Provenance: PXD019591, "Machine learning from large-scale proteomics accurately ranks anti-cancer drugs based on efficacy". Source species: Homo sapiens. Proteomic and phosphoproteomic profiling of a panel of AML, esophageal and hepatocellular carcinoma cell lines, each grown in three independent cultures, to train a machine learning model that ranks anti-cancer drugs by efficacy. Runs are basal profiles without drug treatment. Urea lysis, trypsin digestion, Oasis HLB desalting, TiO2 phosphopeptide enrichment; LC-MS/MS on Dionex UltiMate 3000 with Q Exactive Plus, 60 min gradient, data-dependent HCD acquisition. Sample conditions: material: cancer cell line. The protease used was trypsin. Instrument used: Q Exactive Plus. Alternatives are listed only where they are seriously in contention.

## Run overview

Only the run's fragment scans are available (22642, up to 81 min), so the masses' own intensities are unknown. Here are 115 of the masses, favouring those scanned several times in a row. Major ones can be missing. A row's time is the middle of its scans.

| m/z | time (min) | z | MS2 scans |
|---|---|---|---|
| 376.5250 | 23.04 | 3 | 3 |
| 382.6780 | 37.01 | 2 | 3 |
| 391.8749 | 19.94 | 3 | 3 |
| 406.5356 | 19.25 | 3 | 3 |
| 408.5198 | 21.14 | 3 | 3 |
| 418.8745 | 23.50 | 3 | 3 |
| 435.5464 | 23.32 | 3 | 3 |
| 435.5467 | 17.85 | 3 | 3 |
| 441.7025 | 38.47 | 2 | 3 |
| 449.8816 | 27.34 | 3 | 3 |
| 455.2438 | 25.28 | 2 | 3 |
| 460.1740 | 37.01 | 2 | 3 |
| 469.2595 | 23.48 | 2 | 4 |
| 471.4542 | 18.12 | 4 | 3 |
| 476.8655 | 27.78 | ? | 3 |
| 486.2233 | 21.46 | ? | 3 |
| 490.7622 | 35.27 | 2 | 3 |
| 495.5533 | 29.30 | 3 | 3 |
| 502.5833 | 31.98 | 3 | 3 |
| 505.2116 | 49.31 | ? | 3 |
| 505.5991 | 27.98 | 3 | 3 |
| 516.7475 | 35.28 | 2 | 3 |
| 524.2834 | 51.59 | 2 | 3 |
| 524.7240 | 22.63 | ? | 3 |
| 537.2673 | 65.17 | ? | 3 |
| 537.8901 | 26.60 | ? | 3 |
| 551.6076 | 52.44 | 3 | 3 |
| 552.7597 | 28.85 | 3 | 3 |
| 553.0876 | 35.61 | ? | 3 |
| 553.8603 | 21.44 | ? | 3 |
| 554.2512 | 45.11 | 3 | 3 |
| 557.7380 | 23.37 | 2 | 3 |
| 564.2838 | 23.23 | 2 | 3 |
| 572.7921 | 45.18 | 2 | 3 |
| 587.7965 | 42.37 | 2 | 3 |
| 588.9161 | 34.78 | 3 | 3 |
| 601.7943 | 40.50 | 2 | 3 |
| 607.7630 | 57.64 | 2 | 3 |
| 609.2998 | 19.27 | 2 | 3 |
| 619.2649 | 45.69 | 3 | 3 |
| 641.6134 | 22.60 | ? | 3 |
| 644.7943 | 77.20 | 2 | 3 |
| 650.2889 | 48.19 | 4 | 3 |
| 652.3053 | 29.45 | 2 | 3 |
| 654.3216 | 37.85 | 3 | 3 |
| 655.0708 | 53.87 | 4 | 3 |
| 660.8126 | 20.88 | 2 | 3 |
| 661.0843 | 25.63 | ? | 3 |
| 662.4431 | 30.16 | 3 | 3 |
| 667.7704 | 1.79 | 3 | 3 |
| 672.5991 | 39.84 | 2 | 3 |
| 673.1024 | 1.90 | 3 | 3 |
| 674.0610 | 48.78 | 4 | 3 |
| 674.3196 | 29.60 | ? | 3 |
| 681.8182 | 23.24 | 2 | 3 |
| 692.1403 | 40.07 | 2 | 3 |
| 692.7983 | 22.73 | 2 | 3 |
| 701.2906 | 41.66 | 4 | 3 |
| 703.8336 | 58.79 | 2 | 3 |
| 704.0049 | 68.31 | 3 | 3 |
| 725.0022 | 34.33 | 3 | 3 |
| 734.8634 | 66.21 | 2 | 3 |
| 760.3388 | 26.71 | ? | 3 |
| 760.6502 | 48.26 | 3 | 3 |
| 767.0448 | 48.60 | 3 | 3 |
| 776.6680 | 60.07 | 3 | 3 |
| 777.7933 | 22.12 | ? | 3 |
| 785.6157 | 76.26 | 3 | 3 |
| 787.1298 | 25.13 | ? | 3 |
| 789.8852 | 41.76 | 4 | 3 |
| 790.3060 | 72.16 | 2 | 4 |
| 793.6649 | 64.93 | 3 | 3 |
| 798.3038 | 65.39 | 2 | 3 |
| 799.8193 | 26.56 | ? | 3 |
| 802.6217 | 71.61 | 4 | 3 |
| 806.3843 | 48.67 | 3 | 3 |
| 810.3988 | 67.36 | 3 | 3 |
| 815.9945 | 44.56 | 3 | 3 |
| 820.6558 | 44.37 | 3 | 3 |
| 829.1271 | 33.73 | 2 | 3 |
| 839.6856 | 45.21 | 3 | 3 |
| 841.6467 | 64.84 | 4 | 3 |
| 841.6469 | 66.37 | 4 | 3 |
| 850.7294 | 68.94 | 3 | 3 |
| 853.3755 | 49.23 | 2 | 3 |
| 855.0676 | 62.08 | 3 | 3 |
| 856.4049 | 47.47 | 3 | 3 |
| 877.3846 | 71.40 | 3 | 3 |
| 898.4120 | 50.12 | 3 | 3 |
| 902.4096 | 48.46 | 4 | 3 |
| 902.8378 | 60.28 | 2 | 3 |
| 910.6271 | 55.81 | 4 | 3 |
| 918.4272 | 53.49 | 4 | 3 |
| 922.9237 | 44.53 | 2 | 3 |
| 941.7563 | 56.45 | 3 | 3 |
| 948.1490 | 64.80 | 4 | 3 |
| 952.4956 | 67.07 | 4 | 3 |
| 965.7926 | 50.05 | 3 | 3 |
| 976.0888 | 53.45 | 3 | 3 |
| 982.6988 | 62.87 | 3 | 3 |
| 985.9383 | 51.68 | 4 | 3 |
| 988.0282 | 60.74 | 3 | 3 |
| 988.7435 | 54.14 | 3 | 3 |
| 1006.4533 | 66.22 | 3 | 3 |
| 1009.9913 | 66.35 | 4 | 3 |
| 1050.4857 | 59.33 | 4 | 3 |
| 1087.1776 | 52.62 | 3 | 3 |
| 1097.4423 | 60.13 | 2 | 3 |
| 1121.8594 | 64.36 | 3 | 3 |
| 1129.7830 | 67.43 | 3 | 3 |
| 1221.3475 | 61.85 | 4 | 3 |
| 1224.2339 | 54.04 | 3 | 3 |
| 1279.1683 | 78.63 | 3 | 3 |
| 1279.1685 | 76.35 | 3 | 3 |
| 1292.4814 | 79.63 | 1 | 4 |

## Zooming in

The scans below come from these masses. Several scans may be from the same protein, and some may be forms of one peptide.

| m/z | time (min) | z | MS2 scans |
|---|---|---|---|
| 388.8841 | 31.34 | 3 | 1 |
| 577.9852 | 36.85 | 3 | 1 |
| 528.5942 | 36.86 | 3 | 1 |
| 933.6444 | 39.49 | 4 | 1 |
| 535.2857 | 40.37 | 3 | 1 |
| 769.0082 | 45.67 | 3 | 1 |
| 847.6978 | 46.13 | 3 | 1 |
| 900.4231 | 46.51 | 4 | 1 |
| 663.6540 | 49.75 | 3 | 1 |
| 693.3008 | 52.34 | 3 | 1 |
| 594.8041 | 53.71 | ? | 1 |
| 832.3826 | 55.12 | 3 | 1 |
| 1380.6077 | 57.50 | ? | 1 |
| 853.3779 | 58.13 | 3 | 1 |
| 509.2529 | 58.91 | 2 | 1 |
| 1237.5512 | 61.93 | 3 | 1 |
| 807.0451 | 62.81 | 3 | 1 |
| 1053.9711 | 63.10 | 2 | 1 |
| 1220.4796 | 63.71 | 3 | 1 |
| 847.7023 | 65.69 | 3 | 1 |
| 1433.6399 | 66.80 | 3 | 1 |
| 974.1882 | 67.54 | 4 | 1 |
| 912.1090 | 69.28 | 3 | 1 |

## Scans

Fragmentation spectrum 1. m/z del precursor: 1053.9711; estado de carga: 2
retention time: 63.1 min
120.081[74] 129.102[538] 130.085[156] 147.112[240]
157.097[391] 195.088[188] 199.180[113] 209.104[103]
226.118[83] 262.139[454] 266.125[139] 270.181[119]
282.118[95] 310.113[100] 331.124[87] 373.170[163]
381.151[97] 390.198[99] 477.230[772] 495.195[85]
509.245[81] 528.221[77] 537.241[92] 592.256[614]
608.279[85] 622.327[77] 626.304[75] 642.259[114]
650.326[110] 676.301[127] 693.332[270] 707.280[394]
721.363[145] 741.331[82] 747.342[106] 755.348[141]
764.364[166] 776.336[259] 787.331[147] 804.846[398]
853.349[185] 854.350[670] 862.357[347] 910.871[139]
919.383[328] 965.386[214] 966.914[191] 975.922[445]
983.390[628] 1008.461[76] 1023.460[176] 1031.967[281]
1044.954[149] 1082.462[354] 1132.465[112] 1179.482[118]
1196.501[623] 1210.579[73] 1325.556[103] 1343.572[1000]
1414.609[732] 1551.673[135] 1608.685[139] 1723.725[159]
Possible peptides: no confident match

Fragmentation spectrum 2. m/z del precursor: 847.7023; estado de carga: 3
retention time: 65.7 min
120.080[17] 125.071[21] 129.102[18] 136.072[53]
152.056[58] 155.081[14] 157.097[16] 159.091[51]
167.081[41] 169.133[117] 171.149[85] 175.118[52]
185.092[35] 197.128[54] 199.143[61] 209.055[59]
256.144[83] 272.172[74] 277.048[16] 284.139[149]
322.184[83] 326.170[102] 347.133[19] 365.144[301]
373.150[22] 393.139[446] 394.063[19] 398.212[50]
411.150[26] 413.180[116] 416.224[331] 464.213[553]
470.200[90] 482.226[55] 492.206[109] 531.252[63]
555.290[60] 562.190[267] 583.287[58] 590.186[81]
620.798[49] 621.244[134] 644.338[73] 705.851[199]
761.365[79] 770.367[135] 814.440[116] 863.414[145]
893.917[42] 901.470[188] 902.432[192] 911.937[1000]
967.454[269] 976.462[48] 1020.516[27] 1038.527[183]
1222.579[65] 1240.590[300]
Possible peptides: {"[Gln->pyro-Glu]-QDS[Phospho]PVEPWEGISDHSGIIDGSPR": "99%"}
Explained peaks: {"157.097": "internal SP-CO", "159.091": "Imm-W", "167.081": "internal SP-H2O", "169.133": "internal PV-CO", "175.118": "y1", "185.092": "internal SP", "197.128": "internal PV", "209.055": "b2-H2O", "256.144": "internal PW-CO", "272.172": "y2", "284.139": "internal PW", "326.170": "internal PVE", "373.150": "internal WEG", "393.139": "b4-H3PO4", "394.063": "b3", "398.212": "y4-H2O", "413.180": "internal EPW", "416.224": "y4", "470.200": "internal PWEG", "492.206": "b5-H3PO4", "531.252": "y5", "562.190": "a5", "583.287": "internal PWEGI", "590.186": "b5", "620.798": "y12²⁺", "621.244": "b6-H3PO4", "644.338": "y6", "705.851": "y14²⁺", "761.365": "y15-H2O²⁺", "770.367": "y15²⁺", "814.440": "y8", "863.414": "y16²⁺", "901.470": "y9", "911.937": "y17²⁺", "967.454": "y18-H2O²⁺", "976.462": "y18²⁺", "1020.516": "y10-H2O", "1038.527": "y10", "1222.579": "y12-H2O", "1240.590": "y12"}

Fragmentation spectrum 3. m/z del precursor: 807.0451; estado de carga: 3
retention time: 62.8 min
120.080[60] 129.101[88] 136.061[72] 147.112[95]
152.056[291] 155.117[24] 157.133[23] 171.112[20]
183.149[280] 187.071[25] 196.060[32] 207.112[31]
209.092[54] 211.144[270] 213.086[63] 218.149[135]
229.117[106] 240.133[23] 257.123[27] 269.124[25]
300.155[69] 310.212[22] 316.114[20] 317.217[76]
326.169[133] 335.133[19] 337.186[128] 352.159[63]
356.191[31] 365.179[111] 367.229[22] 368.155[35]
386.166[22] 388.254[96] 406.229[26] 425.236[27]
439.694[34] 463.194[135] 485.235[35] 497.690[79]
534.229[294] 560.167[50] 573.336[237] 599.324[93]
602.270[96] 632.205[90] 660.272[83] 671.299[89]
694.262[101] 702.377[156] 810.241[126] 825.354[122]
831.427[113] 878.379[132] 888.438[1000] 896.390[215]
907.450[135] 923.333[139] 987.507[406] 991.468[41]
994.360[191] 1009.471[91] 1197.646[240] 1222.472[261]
Possible peptides: {"EPGS[Phospho]QAC[Carbamidomethyl]LAIDPLVGEEGGAAVAK": "99%"}
Explained peaks: {"129.101": "y1-H2O", "147.112": "y1", "171.112": "internal AV", "183.149": "internal PL-CO", "187.071": "internal GE", "209.092": "b2-H2O", "211.144": "internal PL", "213.086": "internal DP", "218.149": "y2", "229.117": "internal ID", "257.123": "internal GGAA", "300.155": "internal AID", "310.212": "internal PLV", "316.114": "internal GEE", "317.217": "y3", "326.169": "internal IDP", "388.254": "y4", "425.236": "internal DPLV", "573.336": "y7", "599.324": "y13²⁺", "632.205": "b6-H2O", "702.377": "y8", "810.241": "b7", "825.354": "b8-H3PO4", "831.427": "y9", "888.438": "y10", "896.390": "b9-H3PO4", "923.333": "b8", "987.507": "y11", "994.360": "b9", "1009.471": "b10-H3PO4", "1197.646": "y13", "1222.472": "b11"}

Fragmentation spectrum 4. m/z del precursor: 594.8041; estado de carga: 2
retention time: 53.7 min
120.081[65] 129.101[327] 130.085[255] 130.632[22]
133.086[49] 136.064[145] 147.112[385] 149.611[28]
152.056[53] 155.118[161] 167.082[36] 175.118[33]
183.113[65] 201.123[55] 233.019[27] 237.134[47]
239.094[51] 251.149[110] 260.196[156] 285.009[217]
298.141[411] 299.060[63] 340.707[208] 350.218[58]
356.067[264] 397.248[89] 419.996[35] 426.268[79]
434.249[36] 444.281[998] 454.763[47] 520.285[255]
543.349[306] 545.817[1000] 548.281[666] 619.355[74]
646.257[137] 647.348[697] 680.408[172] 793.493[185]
Possible peptides: {"S[Phospho]LDLHVPSLK": "99%"}
Explained peaks: {"129.101": "y1-H2O", "130.085": "y1-NH3", "147.112": "y1", "183.113": "b2-H3PO4", "201.123": "internal SL", "237.134": "internal HV", "251.149": "internal LH", "260.196": "y2", "298.141": "b3-H3PO4", "340.707": "y6²⁺", "350.218": "internal LHV", "397.248": "y7²⁺", "426.268": "y4-H2O", "444.281": "y4", "454.763": "y8²⁺", "543.349": "y5", "545.817": "precursor-H3PO4²⁺", "548.281": "b5-H3PO4", "646.257": "b5", "647.348": "b6-H3PO4", "680.408": "y6", "793.493": "y7"}

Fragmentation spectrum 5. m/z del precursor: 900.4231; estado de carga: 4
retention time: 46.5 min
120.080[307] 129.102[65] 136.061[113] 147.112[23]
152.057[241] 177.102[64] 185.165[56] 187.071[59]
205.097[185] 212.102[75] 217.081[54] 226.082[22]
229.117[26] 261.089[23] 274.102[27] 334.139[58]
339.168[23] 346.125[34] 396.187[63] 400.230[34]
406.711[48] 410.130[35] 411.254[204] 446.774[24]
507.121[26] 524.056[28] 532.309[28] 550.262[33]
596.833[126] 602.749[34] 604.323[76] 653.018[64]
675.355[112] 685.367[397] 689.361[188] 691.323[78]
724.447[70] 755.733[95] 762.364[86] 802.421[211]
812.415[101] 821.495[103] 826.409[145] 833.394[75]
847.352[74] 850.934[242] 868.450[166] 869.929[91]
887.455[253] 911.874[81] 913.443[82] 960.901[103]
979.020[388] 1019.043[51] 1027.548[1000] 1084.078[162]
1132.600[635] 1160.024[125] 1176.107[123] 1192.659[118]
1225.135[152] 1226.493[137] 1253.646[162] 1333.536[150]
Possible peptides: {"QNS[Phospho]DPTSEGPGPSPNPPAWVRPDNEAPPKVPQR": "70%", "QNSDPTS[Phospho]EGPGPSPNPPAWVRPDNEAPPKVPQR": "10%", "QNSDPT[Phospho]SEGPGPSPNPPAWVRPDNEAPPKVPQR": "5%"}
The doubt is over which residue is modified.
Explained peaks, taking the likeliest candidate: {"212.102": "internal GPG", "226.082": "b2-NH3", "274.102": "internal SEG", "339.168": "internal PGPS", "396.187": "internal PSPN", "400.230": "y3", "411.254": "y7²⁺", "446.774": "y8²⁺", "507.121": "b4-H2O", "550.262": "internal PGPSPN", "653.018": "y17³⁺", "685.367": "y18³⁺", "724.447": "y6", "755.733": "y20³⁺", "821.495": "y7", "868.450": "y24³⁺", "887.455": "y25³⁺", "979.020": "y17²⁺", "1019.043": "y18-NH3²⁺", "1027.548": "y18²⁺", "1225.135": "y22²⁺", "1253.646": "y23²⁺"}

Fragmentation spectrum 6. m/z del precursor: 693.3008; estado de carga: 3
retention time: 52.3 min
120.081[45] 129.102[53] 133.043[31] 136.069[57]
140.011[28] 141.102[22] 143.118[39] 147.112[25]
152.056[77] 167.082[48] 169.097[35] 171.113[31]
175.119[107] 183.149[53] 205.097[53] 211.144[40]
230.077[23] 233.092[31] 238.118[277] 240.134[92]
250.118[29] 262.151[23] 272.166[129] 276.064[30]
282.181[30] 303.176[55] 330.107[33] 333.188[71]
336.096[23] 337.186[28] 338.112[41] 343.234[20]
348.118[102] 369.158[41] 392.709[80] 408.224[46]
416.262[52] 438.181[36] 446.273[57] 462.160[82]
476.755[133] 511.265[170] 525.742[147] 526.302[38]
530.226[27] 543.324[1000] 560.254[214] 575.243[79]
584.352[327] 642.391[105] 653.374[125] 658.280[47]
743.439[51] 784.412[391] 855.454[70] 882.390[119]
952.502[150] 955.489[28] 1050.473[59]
Possible peptides: {"S[Phospho]YDNLTTAC[Carbamidomethyl]DNTVPLASR": "95%"}
Explained peaks: {"133.043": "Imm-C(cam)", "140.011": "a1", "175.119": "y1", "233.092": "b2-H3PO4", "262.151": "y2", "272.166": "y5²⁺", "282.181": "internal PLA", "333.188": "y3", "348.118": "b3-H3PO4", "446.273": "y4", "462.160": "b4-H3PO4", "526.302": "y5-NH3", "543.324": "y5", "575.243": "b5-H3PO4", "642.391": "y6", "743.439": "y7", "955.489": "y9-NH3"}

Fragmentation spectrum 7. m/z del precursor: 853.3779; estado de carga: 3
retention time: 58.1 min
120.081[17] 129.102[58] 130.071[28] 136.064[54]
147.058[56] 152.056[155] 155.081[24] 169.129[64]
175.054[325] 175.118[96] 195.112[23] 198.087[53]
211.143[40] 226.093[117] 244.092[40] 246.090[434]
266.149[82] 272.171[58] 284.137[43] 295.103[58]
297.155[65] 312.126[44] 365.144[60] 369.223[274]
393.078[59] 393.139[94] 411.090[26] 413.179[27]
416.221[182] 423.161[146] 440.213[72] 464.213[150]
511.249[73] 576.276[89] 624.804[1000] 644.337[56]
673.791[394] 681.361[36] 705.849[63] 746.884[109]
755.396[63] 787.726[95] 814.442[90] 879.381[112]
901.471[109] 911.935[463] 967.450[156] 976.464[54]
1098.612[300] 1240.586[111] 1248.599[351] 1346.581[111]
Compared with scan 2, the neutral mass is about 17.03 Da heavier. Shared peaks include scan 2's y4, y6, y8, y9, y12, y14²⁺, y17²⁺ and y18²⁺. Shifted by that mass: that scan's b3 to 411.090.
Possible peptides: {"QDS[Phospho]PVEPWEGISDHSGIIDGSPR": "99%"}
Explained peaks: {"175.118": "y1", "244.092": "b2", "272.171": "y2", "393.078": "b3-H2O", "411.090": "b3", "413.179": "internal EPW", "416.221": "y4", "644.337": "y6", "705.849": "y14²⁺", "814.442": "y8", "901.471": "y9", "911.935": "y17²⁺", "967.450": "y18-H2O²⁺", "976.464": "y18²⁺", "1240.586": "y12"}

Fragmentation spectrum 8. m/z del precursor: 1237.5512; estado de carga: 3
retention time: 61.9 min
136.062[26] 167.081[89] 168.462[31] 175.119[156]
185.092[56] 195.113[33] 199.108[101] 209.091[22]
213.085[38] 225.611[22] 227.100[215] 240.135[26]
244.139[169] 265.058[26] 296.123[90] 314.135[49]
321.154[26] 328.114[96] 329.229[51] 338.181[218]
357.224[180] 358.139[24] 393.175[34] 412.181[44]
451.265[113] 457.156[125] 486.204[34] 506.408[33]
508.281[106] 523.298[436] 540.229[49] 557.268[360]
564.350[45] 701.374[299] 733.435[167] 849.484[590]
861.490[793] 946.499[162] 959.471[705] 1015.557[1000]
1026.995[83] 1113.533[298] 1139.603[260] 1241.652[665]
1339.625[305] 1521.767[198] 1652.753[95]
Possible peptides: {"SRIPS[Phospho]PLQPEMQGTPDDEPSEPEPS[Phospho]PSTLIYR": "90%"}
Explained peaks: {"167.081": "internal PS-H2O", "175.119": "y1", "185.092": "internal PS", "199.108": "internal TP", "209.091": "internal PE-H2O", "213.085": "internal PD", "227.100": "internal PE", "244.139": "b2", "265.058": "internal PS[Phospho]", "296.123": "internal TPD-H2O", "314.135": "internal TPD", "321.154": "y2-NH3", "328.114": "internal PDD", "329.229": "a3", "338.181": "y2", "357.224": "b3", "358.139": "internal PEM", "451.265": "y3", "457.156": "internal PDDE", "486.204": "internal QPEM", "508.281": "y9-H3PO4²⁺", "523.298": "b5-H3PO4", "540.229": "internal PSEPE", "557.268": "y9²⁺", "564.350": "y4", "733.435": "b7-H3PO4", "849.484": "y7", "861.490": "b8-H3PO4", "959.471": "b8", "1015.557": "y9-H3PO4", "1113.533": "y9", "1241.652": "y11-H3PO4", "1339.625": "y11", "1652.753": "y14"}

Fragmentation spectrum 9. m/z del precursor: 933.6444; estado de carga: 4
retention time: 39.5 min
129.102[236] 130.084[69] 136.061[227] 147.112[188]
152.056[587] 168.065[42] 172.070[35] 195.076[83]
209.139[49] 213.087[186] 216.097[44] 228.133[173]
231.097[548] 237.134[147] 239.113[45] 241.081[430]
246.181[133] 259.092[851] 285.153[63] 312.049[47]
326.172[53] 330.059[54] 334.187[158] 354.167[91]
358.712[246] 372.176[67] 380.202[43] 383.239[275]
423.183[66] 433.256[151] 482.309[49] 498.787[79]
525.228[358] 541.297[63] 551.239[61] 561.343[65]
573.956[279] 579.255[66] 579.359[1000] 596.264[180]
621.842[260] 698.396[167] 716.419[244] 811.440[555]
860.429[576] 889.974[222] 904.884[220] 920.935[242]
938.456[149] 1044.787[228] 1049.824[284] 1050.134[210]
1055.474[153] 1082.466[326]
Possible peptides: {"EELNGAMEHTNSNESDSS[Phospho]PGRS[Phospho]PMQAVHPVHVK": "80%", "EELNGAMEHTNSNESDS[Phospho]SPGRS[Phospho]PMQAVHPVHVK": "10%"}
The doubt is over which residue is modified.
Explained peaks, taking the likeliest candidate: {"129.102": "y1-H2O", "130.084": "y1-NH3", "147.112": "y1", "172.070": "internal NG", "209.139": "internal VH-CO", "216.097": "internal TN", "228.133": "internal LN", "231.097": "a2", "237.134": "internal VH", "239.113": "internal HT", "241.081": "b2-H2O", "246.181": "y2", "259.092": "b2", "285.153": "internal LNG", "334.187": "internal VHP", "354.167": "b3-H2O", "358.712": "y6²⁺", "372.176": "b3", "383.239": "y3", "433.256": "internal VHPV", "482.309": "y4", "525.228": "b5-H2O", "573.956": "y15³⁺", "579.359": "y5", "596.264": "b6-H2O", "621.842": "y11²⁺", "716.419": "y6", "811.440": "y15-H3PO4²⁺", "860.429": "y15²⁺", "938.456": "y17-H3PO4²⁺"}

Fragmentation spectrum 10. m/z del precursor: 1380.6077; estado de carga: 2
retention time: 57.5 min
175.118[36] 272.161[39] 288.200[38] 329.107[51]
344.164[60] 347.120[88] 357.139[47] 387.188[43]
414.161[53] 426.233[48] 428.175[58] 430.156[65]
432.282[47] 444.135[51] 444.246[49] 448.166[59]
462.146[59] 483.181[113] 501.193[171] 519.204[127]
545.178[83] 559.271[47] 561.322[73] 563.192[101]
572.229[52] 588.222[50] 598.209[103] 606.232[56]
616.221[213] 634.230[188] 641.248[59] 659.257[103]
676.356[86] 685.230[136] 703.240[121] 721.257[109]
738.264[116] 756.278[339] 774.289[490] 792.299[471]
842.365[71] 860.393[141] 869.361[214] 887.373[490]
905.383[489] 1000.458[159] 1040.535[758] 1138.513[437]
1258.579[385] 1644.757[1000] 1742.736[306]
Possible peptides: {"DSGSDTASAIIPSTTPSVDS[Phospho]DDESVVK": "95%", "DSGSDTASAIIPSTTPS[Phospho]VDSDDESVVK": "5%"}
The doubt is over which residue is modified.
Explained peaks, taking the likeliest candidate: {"272.161": "internal SAI", "329.107": "b4-H2O", "347.120": "b4", "387.188": "internal PSTT", "432.282": "y4", "444.135": "b5-H2O", "462.146": "b5", "545.178": "b6-H2O", "561.322": "y5", "563.192": "b6", "606.232": "a7", "616.221": "b7-H2O", "634.230": "b7", "676.356": "y6", "721.257": "b8", "774.289": "b9-H2O", "792.299": "b9", "860.393": "y8-H3PO4", "887.373": "b10-H2O", "905.383": "b10", "1000.458": "b11-H2O", "1258.579": "y12-H3PO4", "1644.757": "y16-H3PO4", "1742.736": "y16"}

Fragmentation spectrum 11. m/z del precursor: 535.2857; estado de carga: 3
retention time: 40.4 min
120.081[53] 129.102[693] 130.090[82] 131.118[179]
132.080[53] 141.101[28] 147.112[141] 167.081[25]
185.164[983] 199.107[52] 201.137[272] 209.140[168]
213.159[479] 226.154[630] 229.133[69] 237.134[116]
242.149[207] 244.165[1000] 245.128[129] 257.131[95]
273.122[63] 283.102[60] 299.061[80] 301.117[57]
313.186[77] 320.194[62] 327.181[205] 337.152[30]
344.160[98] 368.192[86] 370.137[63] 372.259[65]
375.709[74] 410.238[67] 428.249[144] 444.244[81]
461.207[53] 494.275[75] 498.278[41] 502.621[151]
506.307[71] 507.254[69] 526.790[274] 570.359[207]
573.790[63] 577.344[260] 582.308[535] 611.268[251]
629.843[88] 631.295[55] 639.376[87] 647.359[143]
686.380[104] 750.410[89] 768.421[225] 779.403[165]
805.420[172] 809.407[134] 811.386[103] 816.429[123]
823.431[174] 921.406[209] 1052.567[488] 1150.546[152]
Possible peptides: {"IVLQGGGLES[Phospho]PTKPK": "99%"}
Explained peaks: {"129.102": "y1-H2O", "147.112": "y1", "185.164": "a2", "199.107": "internal PT", "213.159": "b2", "226.154": "y2-H2O", "242.149": "internal LQ", "244.165": "y2", "320.194": "y6-H3PO4²⁺", "372.259": "y3", "498.278": "y10-H3PO4²⁺", "502.621": "precursor-H3PO4³⁺", "526.790": "y11-H3PO4²⁺", "570.359": "y5", "631.295": "y12-NH3²⁺", "639.376": "y6-H3PO4", "647.359": "y13-H3PO4²⁺", "768.421": "y7-H3PO4", "1052.567": "y11-H3PO4", "1150.546": "y11"}

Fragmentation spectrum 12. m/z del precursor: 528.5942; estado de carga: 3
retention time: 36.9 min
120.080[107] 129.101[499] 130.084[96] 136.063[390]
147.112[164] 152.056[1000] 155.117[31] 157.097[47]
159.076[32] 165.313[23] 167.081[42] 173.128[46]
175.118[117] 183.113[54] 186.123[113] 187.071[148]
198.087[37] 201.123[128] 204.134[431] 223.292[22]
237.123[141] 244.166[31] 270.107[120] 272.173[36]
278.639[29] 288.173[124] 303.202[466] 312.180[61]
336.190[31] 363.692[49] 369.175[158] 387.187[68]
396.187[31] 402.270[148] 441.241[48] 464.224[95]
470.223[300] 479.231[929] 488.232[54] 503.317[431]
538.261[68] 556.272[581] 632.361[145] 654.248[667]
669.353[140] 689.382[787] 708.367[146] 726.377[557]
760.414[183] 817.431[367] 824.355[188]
Possible peptides: {"KAAS[Phospho]TDLGAGETVVGK": "80%", "KAAST[Phospho]DLGAGETVVGK": "20%"}
The doubt is over which residue is modified.
Explained peaks, taking the likeliest candidate: {"129.101": "y1-H2O", "130.084": "y1-NH3", "147.112": "y1", "157.097": "internal VG", "159.076": "internal GE-CO", "173.128": "internal TV-CO", "183.113": "b2-NH3", "186.123": "y2-H2O", "187.071": "internal GE", "201.123": "internal TV", "204.134": "y2", "278.639": "b6-H3PO4²⁺", "303.202": "y3", "336.190": "y7-H2O²⁺", "363.692": "b8-H3PO4²⁺", "387.187": "internal TDLG", "402.270": "y4", "441.241": "b5-H3PO4", "503.317": "y5", "556.272": "b6-H3PO4", "632.361": "y6", "654.248": "b6", "669.353": "b7-H3PO4", "689.382": "y7", "726.377": "b8-H3PO4", "760.414": "y8", "824.355": "b8"}

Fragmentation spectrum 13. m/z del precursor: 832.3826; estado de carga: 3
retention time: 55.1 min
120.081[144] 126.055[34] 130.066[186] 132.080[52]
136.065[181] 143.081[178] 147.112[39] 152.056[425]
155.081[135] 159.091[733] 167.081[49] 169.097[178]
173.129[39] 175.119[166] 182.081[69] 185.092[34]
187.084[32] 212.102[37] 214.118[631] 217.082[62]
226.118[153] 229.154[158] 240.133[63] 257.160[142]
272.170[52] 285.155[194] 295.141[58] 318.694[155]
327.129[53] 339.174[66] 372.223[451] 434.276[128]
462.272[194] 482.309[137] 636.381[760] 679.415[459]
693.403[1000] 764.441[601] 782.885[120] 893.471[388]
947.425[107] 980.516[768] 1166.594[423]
Possible peptides: {"AAAAPGAS[Phospho]PSPGGDAAWSEAGPGPRPL": "60%", "AAAAPGASPS[Phospho]PGGDAAWSEAGPGPRPL": "30%"}
The doubt is over which residue is modified.
Explained peaks, taking the likeliest candidate: {"143.081": "b2", "155.081": "internal PG", "159.091": "Imm-W", "167.081": "internal PS-H2O", "169.097": "internal AP", "185.092": "internal PS", "212.102": "internal PGG", "214.118": "b3", "217.082": "internal SE", "226.118": "internal APG", "229.154": "y2", "240.133": "internal AAP", "257.160": "a4", "285.155": "b4", "318.694": "y6²⁺", "327.129": "internal PGGD", "482.309": "y4", "636.381": "y6", "693.403": "y7", "764.441": "y8", "980.516": "y10", "1166.594": "y11"}

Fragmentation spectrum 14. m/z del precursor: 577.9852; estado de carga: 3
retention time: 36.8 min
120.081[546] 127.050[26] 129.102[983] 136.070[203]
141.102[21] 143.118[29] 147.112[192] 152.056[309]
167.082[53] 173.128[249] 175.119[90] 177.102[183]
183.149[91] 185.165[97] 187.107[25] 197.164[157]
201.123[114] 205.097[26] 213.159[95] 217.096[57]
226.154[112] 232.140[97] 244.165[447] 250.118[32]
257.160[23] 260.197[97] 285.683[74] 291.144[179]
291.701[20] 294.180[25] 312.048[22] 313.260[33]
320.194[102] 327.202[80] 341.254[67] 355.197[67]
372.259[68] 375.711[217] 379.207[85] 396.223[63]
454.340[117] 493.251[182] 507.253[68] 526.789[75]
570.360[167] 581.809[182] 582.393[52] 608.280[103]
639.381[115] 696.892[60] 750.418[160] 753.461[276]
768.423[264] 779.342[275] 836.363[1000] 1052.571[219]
Relative to scan 11, this peptide measures about 128.10 Da heavier. Recurring here: that scan's y1, y2, y3 and y5. Moved by the same mass: scan 11's b2 to 341.254 (b3 here).
Possible peptides: {"KIVLQGGGLES[Phospho]PTKPK": "99%"}
Explained peaks: {"129.102": "y1-H2O", "147.112": "y1", "226.154": "y2-H2O", "244.165": "y2", "285.683": "y5²⁺", "291.701": "b5²⁺", "313.260": "a3", "320.194": "y6-H3PO4²⁺", "327.202": "internal PTK", "341.254": "b3", "372.259": "y3", "454.340": "b4", "526.789": "y11-H3PO4²⁺", "570.360": "y5", "582.393": "b5", "639.381": "y6-H3PO4", "696.892": "y14-H3PO4²⁺", "753.461": "b8", "768.423": "y7-H3PO4", "1052.571": "y11-H3PO4"}

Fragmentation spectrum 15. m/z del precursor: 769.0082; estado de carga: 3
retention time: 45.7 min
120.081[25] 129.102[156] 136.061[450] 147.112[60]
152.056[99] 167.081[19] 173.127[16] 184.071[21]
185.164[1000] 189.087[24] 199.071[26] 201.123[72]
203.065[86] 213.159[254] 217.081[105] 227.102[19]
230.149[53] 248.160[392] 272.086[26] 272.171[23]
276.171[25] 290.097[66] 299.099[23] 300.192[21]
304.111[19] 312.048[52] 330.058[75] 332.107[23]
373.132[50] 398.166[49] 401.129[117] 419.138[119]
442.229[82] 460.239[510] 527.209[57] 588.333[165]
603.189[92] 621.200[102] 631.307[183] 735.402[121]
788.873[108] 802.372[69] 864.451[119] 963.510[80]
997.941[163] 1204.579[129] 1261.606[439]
Possible peptides: {"VISDSESDIGGS[Phospho]DVEFKPDTK": "99%"}
Explained peaks: {"120.081": "Imm-F", "129.102": "y1-H2O", "147.112": "y1", "173.127": "internal IS-CO", "185.164": "a2", "189.087": "internal SE-CO", "199.071": "internal SE-H2O", "201.123": "internal IS", "203.065": "internal SD", "213.159": "b2", "217.081": "internal SE", "230.149": "y2-H2O", "248.160": "y2", "272.086": "internal SDS-H2O", "276.171": "internal FK", "290.097": "internal SDS", "300.192": "b3", "304.111": "internal SES", "332.107": "internal DSE", "419.138": "internal SDSE", "442.229": "y4-H2O", "460.239": "y4", "588.333": "y5", "631.307": "y12-H3PO4²⁺", "735.402": "y6", "788.873": "y15-H3PO4²⁺", "864.451": "y7", "963.510": "y8", "997.941": "y19-H3PO4²⁺", "1204.579": "y11-H3PO4", "1261.606": "y12-H3PO4"}

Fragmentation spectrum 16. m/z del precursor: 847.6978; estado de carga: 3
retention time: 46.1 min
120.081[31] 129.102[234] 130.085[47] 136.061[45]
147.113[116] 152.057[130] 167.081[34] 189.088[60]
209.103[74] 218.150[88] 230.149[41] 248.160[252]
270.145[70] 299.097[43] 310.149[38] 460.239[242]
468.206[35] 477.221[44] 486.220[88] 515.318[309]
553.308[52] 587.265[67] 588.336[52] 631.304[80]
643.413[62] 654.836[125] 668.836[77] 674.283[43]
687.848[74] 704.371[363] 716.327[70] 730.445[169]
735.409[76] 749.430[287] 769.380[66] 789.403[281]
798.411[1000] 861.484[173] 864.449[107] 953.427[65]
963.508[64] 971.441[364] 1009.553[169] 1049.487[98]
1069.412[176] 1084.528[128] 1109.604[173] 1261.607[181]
Against scan 15, this peptide measures about 236.07 Da heavier. The peaks in common include scan 15's y1, y2, y4, y5, y6, y7 and y8.
Possible peptides: {"RVIS[Phospho]DSESDIGGS[Phospho]DVEFKPDTK": "70%", "RVISDS[Phospho]ESDIGGS[Phospho]DVEFKPDTK": "20%"}
The doubt is over which residue is modified.
Explained peaks, taking the likeliest candidate: {"120.081": "b2-NH3²⁺", "129.102": "y1-H2O", "130.085": "y1-NH3", "147.113": "y1", "230.149": "y2-H2O", "248.160": "y2", "460.239": "y4", "486.220": "b9-H3PO4²⁺", "553.308": "b5-H3PO4", "588.336": "y5", "631.304": "y12-H3PO4²⁺", "687.848": "y13-H3PO4²⁺", "735.409": "y6", "769.380": "b7-H3PO4", "864.449": "y7", "963.508": "y8", "971.441": "b9-H3PO4", "1069.412": "b9", "1084.528": "b10-H3PO4", "1261.607": "y12-H3PO4"}

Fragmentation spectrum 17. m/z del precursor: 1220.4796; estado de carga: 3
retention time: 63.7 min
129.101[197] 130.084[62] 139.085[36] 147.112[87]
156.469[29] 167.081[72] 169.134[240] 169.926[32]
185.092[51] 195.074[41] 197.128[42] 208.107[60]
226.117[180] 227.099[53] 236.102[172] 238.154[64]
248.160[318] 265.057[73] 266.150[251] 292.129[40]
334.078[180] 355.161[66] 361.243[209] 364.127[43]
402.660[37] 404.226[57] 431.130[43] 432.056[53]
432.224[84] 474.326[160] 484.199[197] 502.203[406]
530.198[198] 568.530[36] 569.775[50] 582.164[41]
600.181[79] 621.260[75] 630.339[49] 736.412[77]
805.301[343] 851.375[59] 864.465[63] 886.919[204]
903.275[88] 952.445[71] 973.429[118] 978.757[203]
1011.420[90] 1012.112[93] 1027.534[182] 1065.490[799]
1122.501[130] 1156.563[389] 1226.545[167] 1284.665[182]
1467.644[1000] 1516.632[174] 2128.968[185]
Possible peptides: {"S[Phospho]PS[Phospho]PVPQEEHS[Phospho]DPEMTEEEKEYQMMLLTK": "95%"}
Explained peaks: {"129.101": "y1-H2O", "130.084": "y1-NH3", "147.112": "y1", "167.081": "b2-H3PO4", "169.134": "internal PV-CO", "197.128": "internal PV", "226.117": "internal PQ", "248.160": "y2", "265.057": "b2", "292.129": "internal YQ", "334.078": "b3-H3PO4", "355.161": "internal PQE", "361.243": "y3", "364.127": "internal S[Phospho]PV", "431.130": "b4-H3PO4", "432.056": "b3", "474.326": "y4", "484.199": "internal PQEE", "530.198": "b5-H3PO4", "621.260": "internal PQEEH", "736.412": "y6", "864.465": "y7", "886.919": "y14²⁺", "952.445": "y15²⁺", "1027.534": "y8", "1065.490": "y17²⁺", "1156.563": "y9", "1284.665": "y10", "1467.644": "y24-H3PO4²⁺", "1516.632": "y24²⁺"}

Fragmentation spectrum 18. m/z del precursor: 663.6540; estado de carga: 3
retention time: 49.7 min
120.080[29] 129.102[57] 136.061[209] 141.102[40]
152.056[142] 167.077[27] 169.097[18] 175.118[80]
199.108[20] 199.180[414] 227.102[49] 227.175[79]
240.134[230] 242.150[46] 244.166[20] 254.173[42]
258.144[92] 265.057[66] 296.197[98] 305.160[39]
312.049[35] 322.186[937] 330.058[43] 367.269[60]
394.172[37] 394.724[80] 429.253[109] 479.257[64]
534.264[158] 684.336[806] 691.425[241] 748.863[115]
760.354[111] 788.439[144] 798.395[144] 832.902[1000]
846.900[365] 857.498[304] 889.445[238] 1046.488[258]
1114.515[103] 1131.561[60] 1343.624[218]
Possible peptides: {"LIS[Phospho]VEPRPEQPEPDFR": "99%"}
Explained peaks: {"120.080": "Imm-F", "175.118": "y1", "199.108": "internal EP-CO", "199.180": "a2", "227.102": "internal EP", "227.175": "b2", "296.197": "b3-H3PO4", "305.160": "y2-NH3", "322.186": "y2", "394.172": "b3", "534.264": "y4", "684.336": "y11²⁺", "748.863": "y12²⁺", "760.354": "y6", "798.395": "y13²⁺", "832.902": "y14-H3PO4²⁺", "889.445": "y15-H3PO4²⁺", "1114.515": "y9"}

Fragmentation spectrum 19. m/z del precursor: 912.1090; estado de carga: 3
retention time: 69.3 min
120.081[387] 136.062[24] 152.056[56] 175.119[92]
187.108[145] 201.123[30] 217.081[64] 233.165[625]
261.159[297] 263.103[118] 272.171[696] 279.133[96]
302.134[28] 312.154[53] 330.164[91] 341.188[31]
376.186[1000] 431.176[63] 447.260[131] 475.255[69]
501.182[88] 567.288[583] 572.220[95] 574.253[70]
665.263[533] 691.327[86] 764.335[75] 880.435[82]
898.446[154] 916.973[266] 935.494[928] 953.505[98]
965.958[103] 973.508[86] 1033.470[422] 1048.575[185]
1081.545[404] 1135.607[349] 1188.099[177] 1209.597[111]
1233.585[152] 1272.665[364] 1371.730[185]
Possible peptides: {"LFDVSEITSAAMVHSLPTAVPES[Phospho]PR": "99%"}
Explained peaks: {"120.081": "Imm-F", "175.119": "y1", "187.108": "internal VS", "201.123": "internal SL", "217.081": "internal SE", "233.165": "a2", "261.159": "b2", "263.103": "internal FD", "272.171": "y2", "302.134": "internal DVS", "312.154": "internal SEI-H2O", "330.164": "internal SEI", "376.186": "b3", "431.176": "internal DVSE", "447.260": "a4", "475.255": "b4", "567.288": "y5-H3PO4", "665.263": "y5", "691.327": "b6", "764.335": "y6", "916.973": "y18-H3PO4²⁺", "935.494": "y9-H3PO4", "965.958": "y18²⁺", "973.508": "y19-H3PO4²⁺", "1033.470": "y9", "1048.575": "y10-H3PO4", "1081.545": "y21-H3PO4²⁺", "1135.607": "y11-H3PO4", "1233.585": "y11", "1272.665": "y12-H3PO4", "1371.730": "y13-H3PO4"}

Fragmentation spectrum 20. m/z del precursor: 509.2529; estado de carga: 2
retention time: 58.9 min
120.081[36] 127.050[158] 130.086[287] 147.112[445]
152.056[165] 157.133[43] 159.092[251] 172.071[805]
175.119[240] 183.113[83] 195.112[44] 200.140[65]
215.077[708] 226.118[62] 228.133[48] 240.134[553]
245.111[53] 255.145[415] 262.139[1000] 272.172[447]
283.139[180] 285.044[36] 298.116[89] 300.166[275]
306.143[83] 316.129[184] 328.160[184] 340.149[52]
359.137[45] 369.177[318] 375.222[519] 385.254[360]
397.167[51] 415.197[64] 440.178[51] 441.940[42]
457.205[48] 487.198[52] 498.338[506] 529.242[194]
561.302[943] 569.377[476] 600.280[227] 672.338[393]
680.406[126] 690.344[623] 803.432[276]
Possible peptides: {"[Carbamyl]-GNLEWLDK": "90%"}
Explained peaks: {"130.086": "y1-NH3", "147.112": "y1", "159.092": "Imm-W", "200.140": "internal NL-CO", "215.077": "b2", "228.133": "internal NL", "245.111": "y2-NH3", "262.139": "y2", "298.116": "internal EW-H2O", "300.166": "a3", "316.129": "internal EW", "328.160": "b3", "375.222": "y3", "415.197": "internal WLD", "440.178": "b4-NH3", "457.205": "b4", "561.302": "y4", "672.338": "y5-H2O", "690.344": "y5", "803.432": "y6"}

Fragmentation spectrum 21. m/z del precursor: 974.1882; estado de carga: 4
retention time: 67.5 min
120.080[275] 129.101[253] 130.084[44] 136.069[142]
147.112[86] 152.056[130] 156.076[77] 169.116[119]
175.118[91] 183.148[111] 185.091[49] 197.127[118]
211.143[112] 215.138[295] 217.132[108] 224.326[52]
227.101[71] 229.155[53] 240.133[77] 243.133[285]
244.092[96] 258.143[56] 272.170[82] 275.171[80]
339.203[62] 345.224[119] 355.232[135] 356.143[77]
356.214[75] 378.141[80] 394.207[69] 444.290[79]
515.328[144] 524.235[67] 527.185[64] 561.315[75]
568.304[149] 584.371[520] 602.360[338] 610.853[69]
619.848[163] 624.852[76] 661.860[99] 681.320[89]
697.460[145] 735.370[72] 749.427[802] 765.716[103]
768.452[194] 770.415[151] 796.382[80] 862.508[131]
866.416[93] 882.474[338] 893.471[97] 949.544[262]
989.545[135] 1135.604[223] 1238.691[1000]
Possible peptides: no confident match

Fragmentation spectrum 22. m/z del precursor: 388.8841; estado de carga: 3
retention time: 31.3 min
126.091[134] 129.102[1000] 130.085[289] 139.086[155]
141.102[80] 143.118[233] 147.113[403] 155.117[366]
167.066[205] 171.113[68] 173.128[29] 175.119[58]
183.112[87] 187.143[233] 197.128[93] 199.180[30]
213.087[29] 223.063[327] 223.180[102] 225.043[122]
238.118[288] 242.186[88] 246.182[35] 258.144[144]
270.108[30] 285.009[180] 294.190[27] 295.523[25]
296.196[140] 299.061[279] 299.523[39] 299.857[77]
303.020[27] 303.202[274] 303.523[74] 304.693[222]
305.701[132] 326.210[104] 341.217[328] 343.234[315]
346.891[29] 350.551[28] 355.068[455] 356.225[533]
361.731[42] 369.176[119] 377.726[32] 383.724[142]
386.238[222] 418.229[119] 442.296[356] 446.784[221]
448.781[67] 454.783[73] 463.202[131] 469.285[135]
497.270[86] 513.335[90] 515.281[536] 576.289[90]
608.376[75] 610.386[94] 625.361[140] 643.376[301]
Possible peptides: {"S[Phospho]LLKKPDGVK": "99%"}
Explained peaks: {"129.102": "y1-H2O", "130.085": "y1-NH3", "147.113": "y1", "183.112": "b2-H3PO4", "246.182": "y2", "258.144": "y5²⁺", "270.108": "internal PDG", "295.523": "y8³⁺", "296.196": "b3-H3PO4", "303.202": "y3", "356.225": "precursor-H3PO4³⁺", "369.176": "internal PDGV", "377.726": "y7-NH3²⁺", "386.238": "y7²⁺", "418.229": "y4", "497.270": "y5-H2O", "515.281": "y5", "625.361": "y6-H2O", "643.376": "y6"}

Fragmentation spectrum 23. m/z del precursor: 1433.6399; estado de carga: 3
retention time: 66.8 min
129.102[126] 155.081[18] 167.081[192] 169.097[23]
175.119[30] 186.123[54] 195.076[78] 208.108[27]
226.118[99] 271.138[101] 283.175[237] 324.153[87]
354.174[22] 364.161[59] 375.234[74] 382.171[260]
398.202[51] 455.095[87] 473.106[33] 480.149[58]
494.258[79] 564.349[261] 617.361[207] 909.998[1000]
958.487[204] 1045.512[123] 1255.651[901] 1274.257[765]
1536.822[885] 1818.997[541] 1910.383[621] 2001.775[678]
Possible peptides: {"SS[Phospho]PQPPEGLTEMEEEEEEEQDPGKPALPLSPEDLESLR": "50%", "S[Phospho]SPQPPEGLTEMEEEEEEEQDPGKPALPLSPEDLESLR": "10%"}
The doubt is over which residue is modified.
Explained peaks, taking the likeliest candidate: {"155.081": "internal PG", "169.097": "internal PA", "175.119": "y1", "186.123": "internal GK", "226.118": "internal PQ", "283.175": "internal PGK", "324.153": "internal PPE", "375.234": "y3", "382.171": "b4-H3PO4", "398.202": "internal DPGK", "480.149": "b4", "494.258": "internal PPEGL", "564.349": "internal PGKPAL", "617.361": "y5", "909.998": "y17²⁺", "958.487": "y8", "1045.512": "y9", "1255.651": "y11", "1536.822": "y14", "1818.997": "y17", "1910.383": "y34²⁺"}

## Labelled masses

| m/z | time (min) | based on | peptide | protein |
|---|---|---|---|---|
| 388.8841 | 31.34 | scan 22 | S[Phospho]LLKKPDGVK | CAMK2D |
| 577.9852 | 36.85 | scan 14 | KIVLQGGGLES[Phospho]PTKPK | BARX1 |
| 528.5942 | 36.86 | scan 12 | KAAS[Phospho]TDLGAGETVVGK (site uncertain) | R3HDM1 |
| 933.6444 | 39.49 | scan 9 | EELNGAMEHTNSNESDSS[Phospho]PGRS[Phospho]PMQAVHPVHVK (site uncertain) | FOXP1 |
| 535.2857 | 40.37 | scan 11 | IVLQGGGLES[Phospho]PTKPK | BARX1 |
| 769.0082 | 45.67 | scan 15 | VISDSESDIGGS[Phospho]DVEFKPDTK | MSH6 |
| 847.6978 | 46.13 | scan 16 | RVIS[Phospho]DSESDIGGS[Phospho]DVEFKPDTK (site uncertain) | MSH6 |
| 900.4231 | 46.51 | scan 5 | QNS[Phospho]DPTSEGPGPSPNPPAWVRPDNEAPPKVPQR (site uncertain) | MINK1 |
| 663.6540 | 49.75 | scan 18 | LIS[Phospho]VEPRPEQPEPDFR | MYO1G |
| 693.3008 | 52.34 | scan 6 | S[Phospho]YDNLTTAC[Carbamidomethyl]DNTVPLASR | MTMR3 |
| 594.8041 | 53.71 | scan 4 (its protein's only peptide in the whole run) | S[Phospho]LDLHVPSLK | RTEL1 (or a close relative) (rests on one peptide) |
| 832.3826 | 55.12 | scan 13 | AAAAPGAS[Phospho]PSPGGDAAWSEAGPGPRPL (site uncertain) | MSH6 |
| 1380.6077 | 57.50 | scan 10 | DSGSDTASAIIPSTTPSVDS[Phospho]DDESVVK (site uncertain) | RAB11FIP1 |
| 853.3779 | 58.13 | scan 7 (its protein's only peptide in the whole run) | QDS[Phospho]PVEPWEGISDHSGIIDGSPR | RUBCNL (rests on one peptide) |
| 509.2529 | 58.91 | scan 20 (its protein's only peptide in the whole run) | [Carbamyl]-GNLEWLDK | VPS25 (rests on one peptide) |
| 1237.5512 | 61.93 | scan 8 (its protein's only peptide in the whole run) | SRIPS[Phospho]PLQPEMQGTPDDEPSEPEPS[Phospho]PSTLIYR | LIN37 (rests on one peptide) |
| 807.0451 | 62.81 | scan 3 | EPGS[Phospho]QAC[Carbamidomethyl]LAIDPLVGEEGGAAVAK | IL17RA |
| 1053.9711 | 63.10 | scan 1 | unknown | - |
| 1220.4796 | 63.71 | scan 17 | S[Phospho]PS[Phospho]PVPQEEHS[Phospho]DPEMTEEEKEYQMMLLTK | PNISR |
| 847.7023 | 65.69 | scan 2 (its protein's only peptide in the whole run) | [Gln->pyro-Glu]-QDS[Phospho]PVEPWEGISDHSGIIDGSPR | RUBCNL (rests on one peptide) |
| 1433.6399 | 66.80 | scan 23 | SS[Phospho]PQPPEGLTEMEEEEEEEQDPGKPALPLSPEDLESLR (only a guess) | IL17RA, if the peptide is right |
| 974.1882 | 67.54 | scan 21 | unknown | - |
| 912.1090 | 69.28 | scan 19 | LFDVSEITSAAMVHSLPTAVPES[Phospho]PR | LARP1B |

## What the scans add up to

- Scans 11 and 14: 2 peptides of Homeobox protein BarH-like 1 (BARX1, Q9HBU1). These scans cover residues 199-214 of its 254 residues.
- Scans 13, 15 and 16: 3 peptides of DNA mismatch repair protein Msh6 (MSH6, P52701). These scans cover residues 34-60 and 249-270 of its 1360 residues.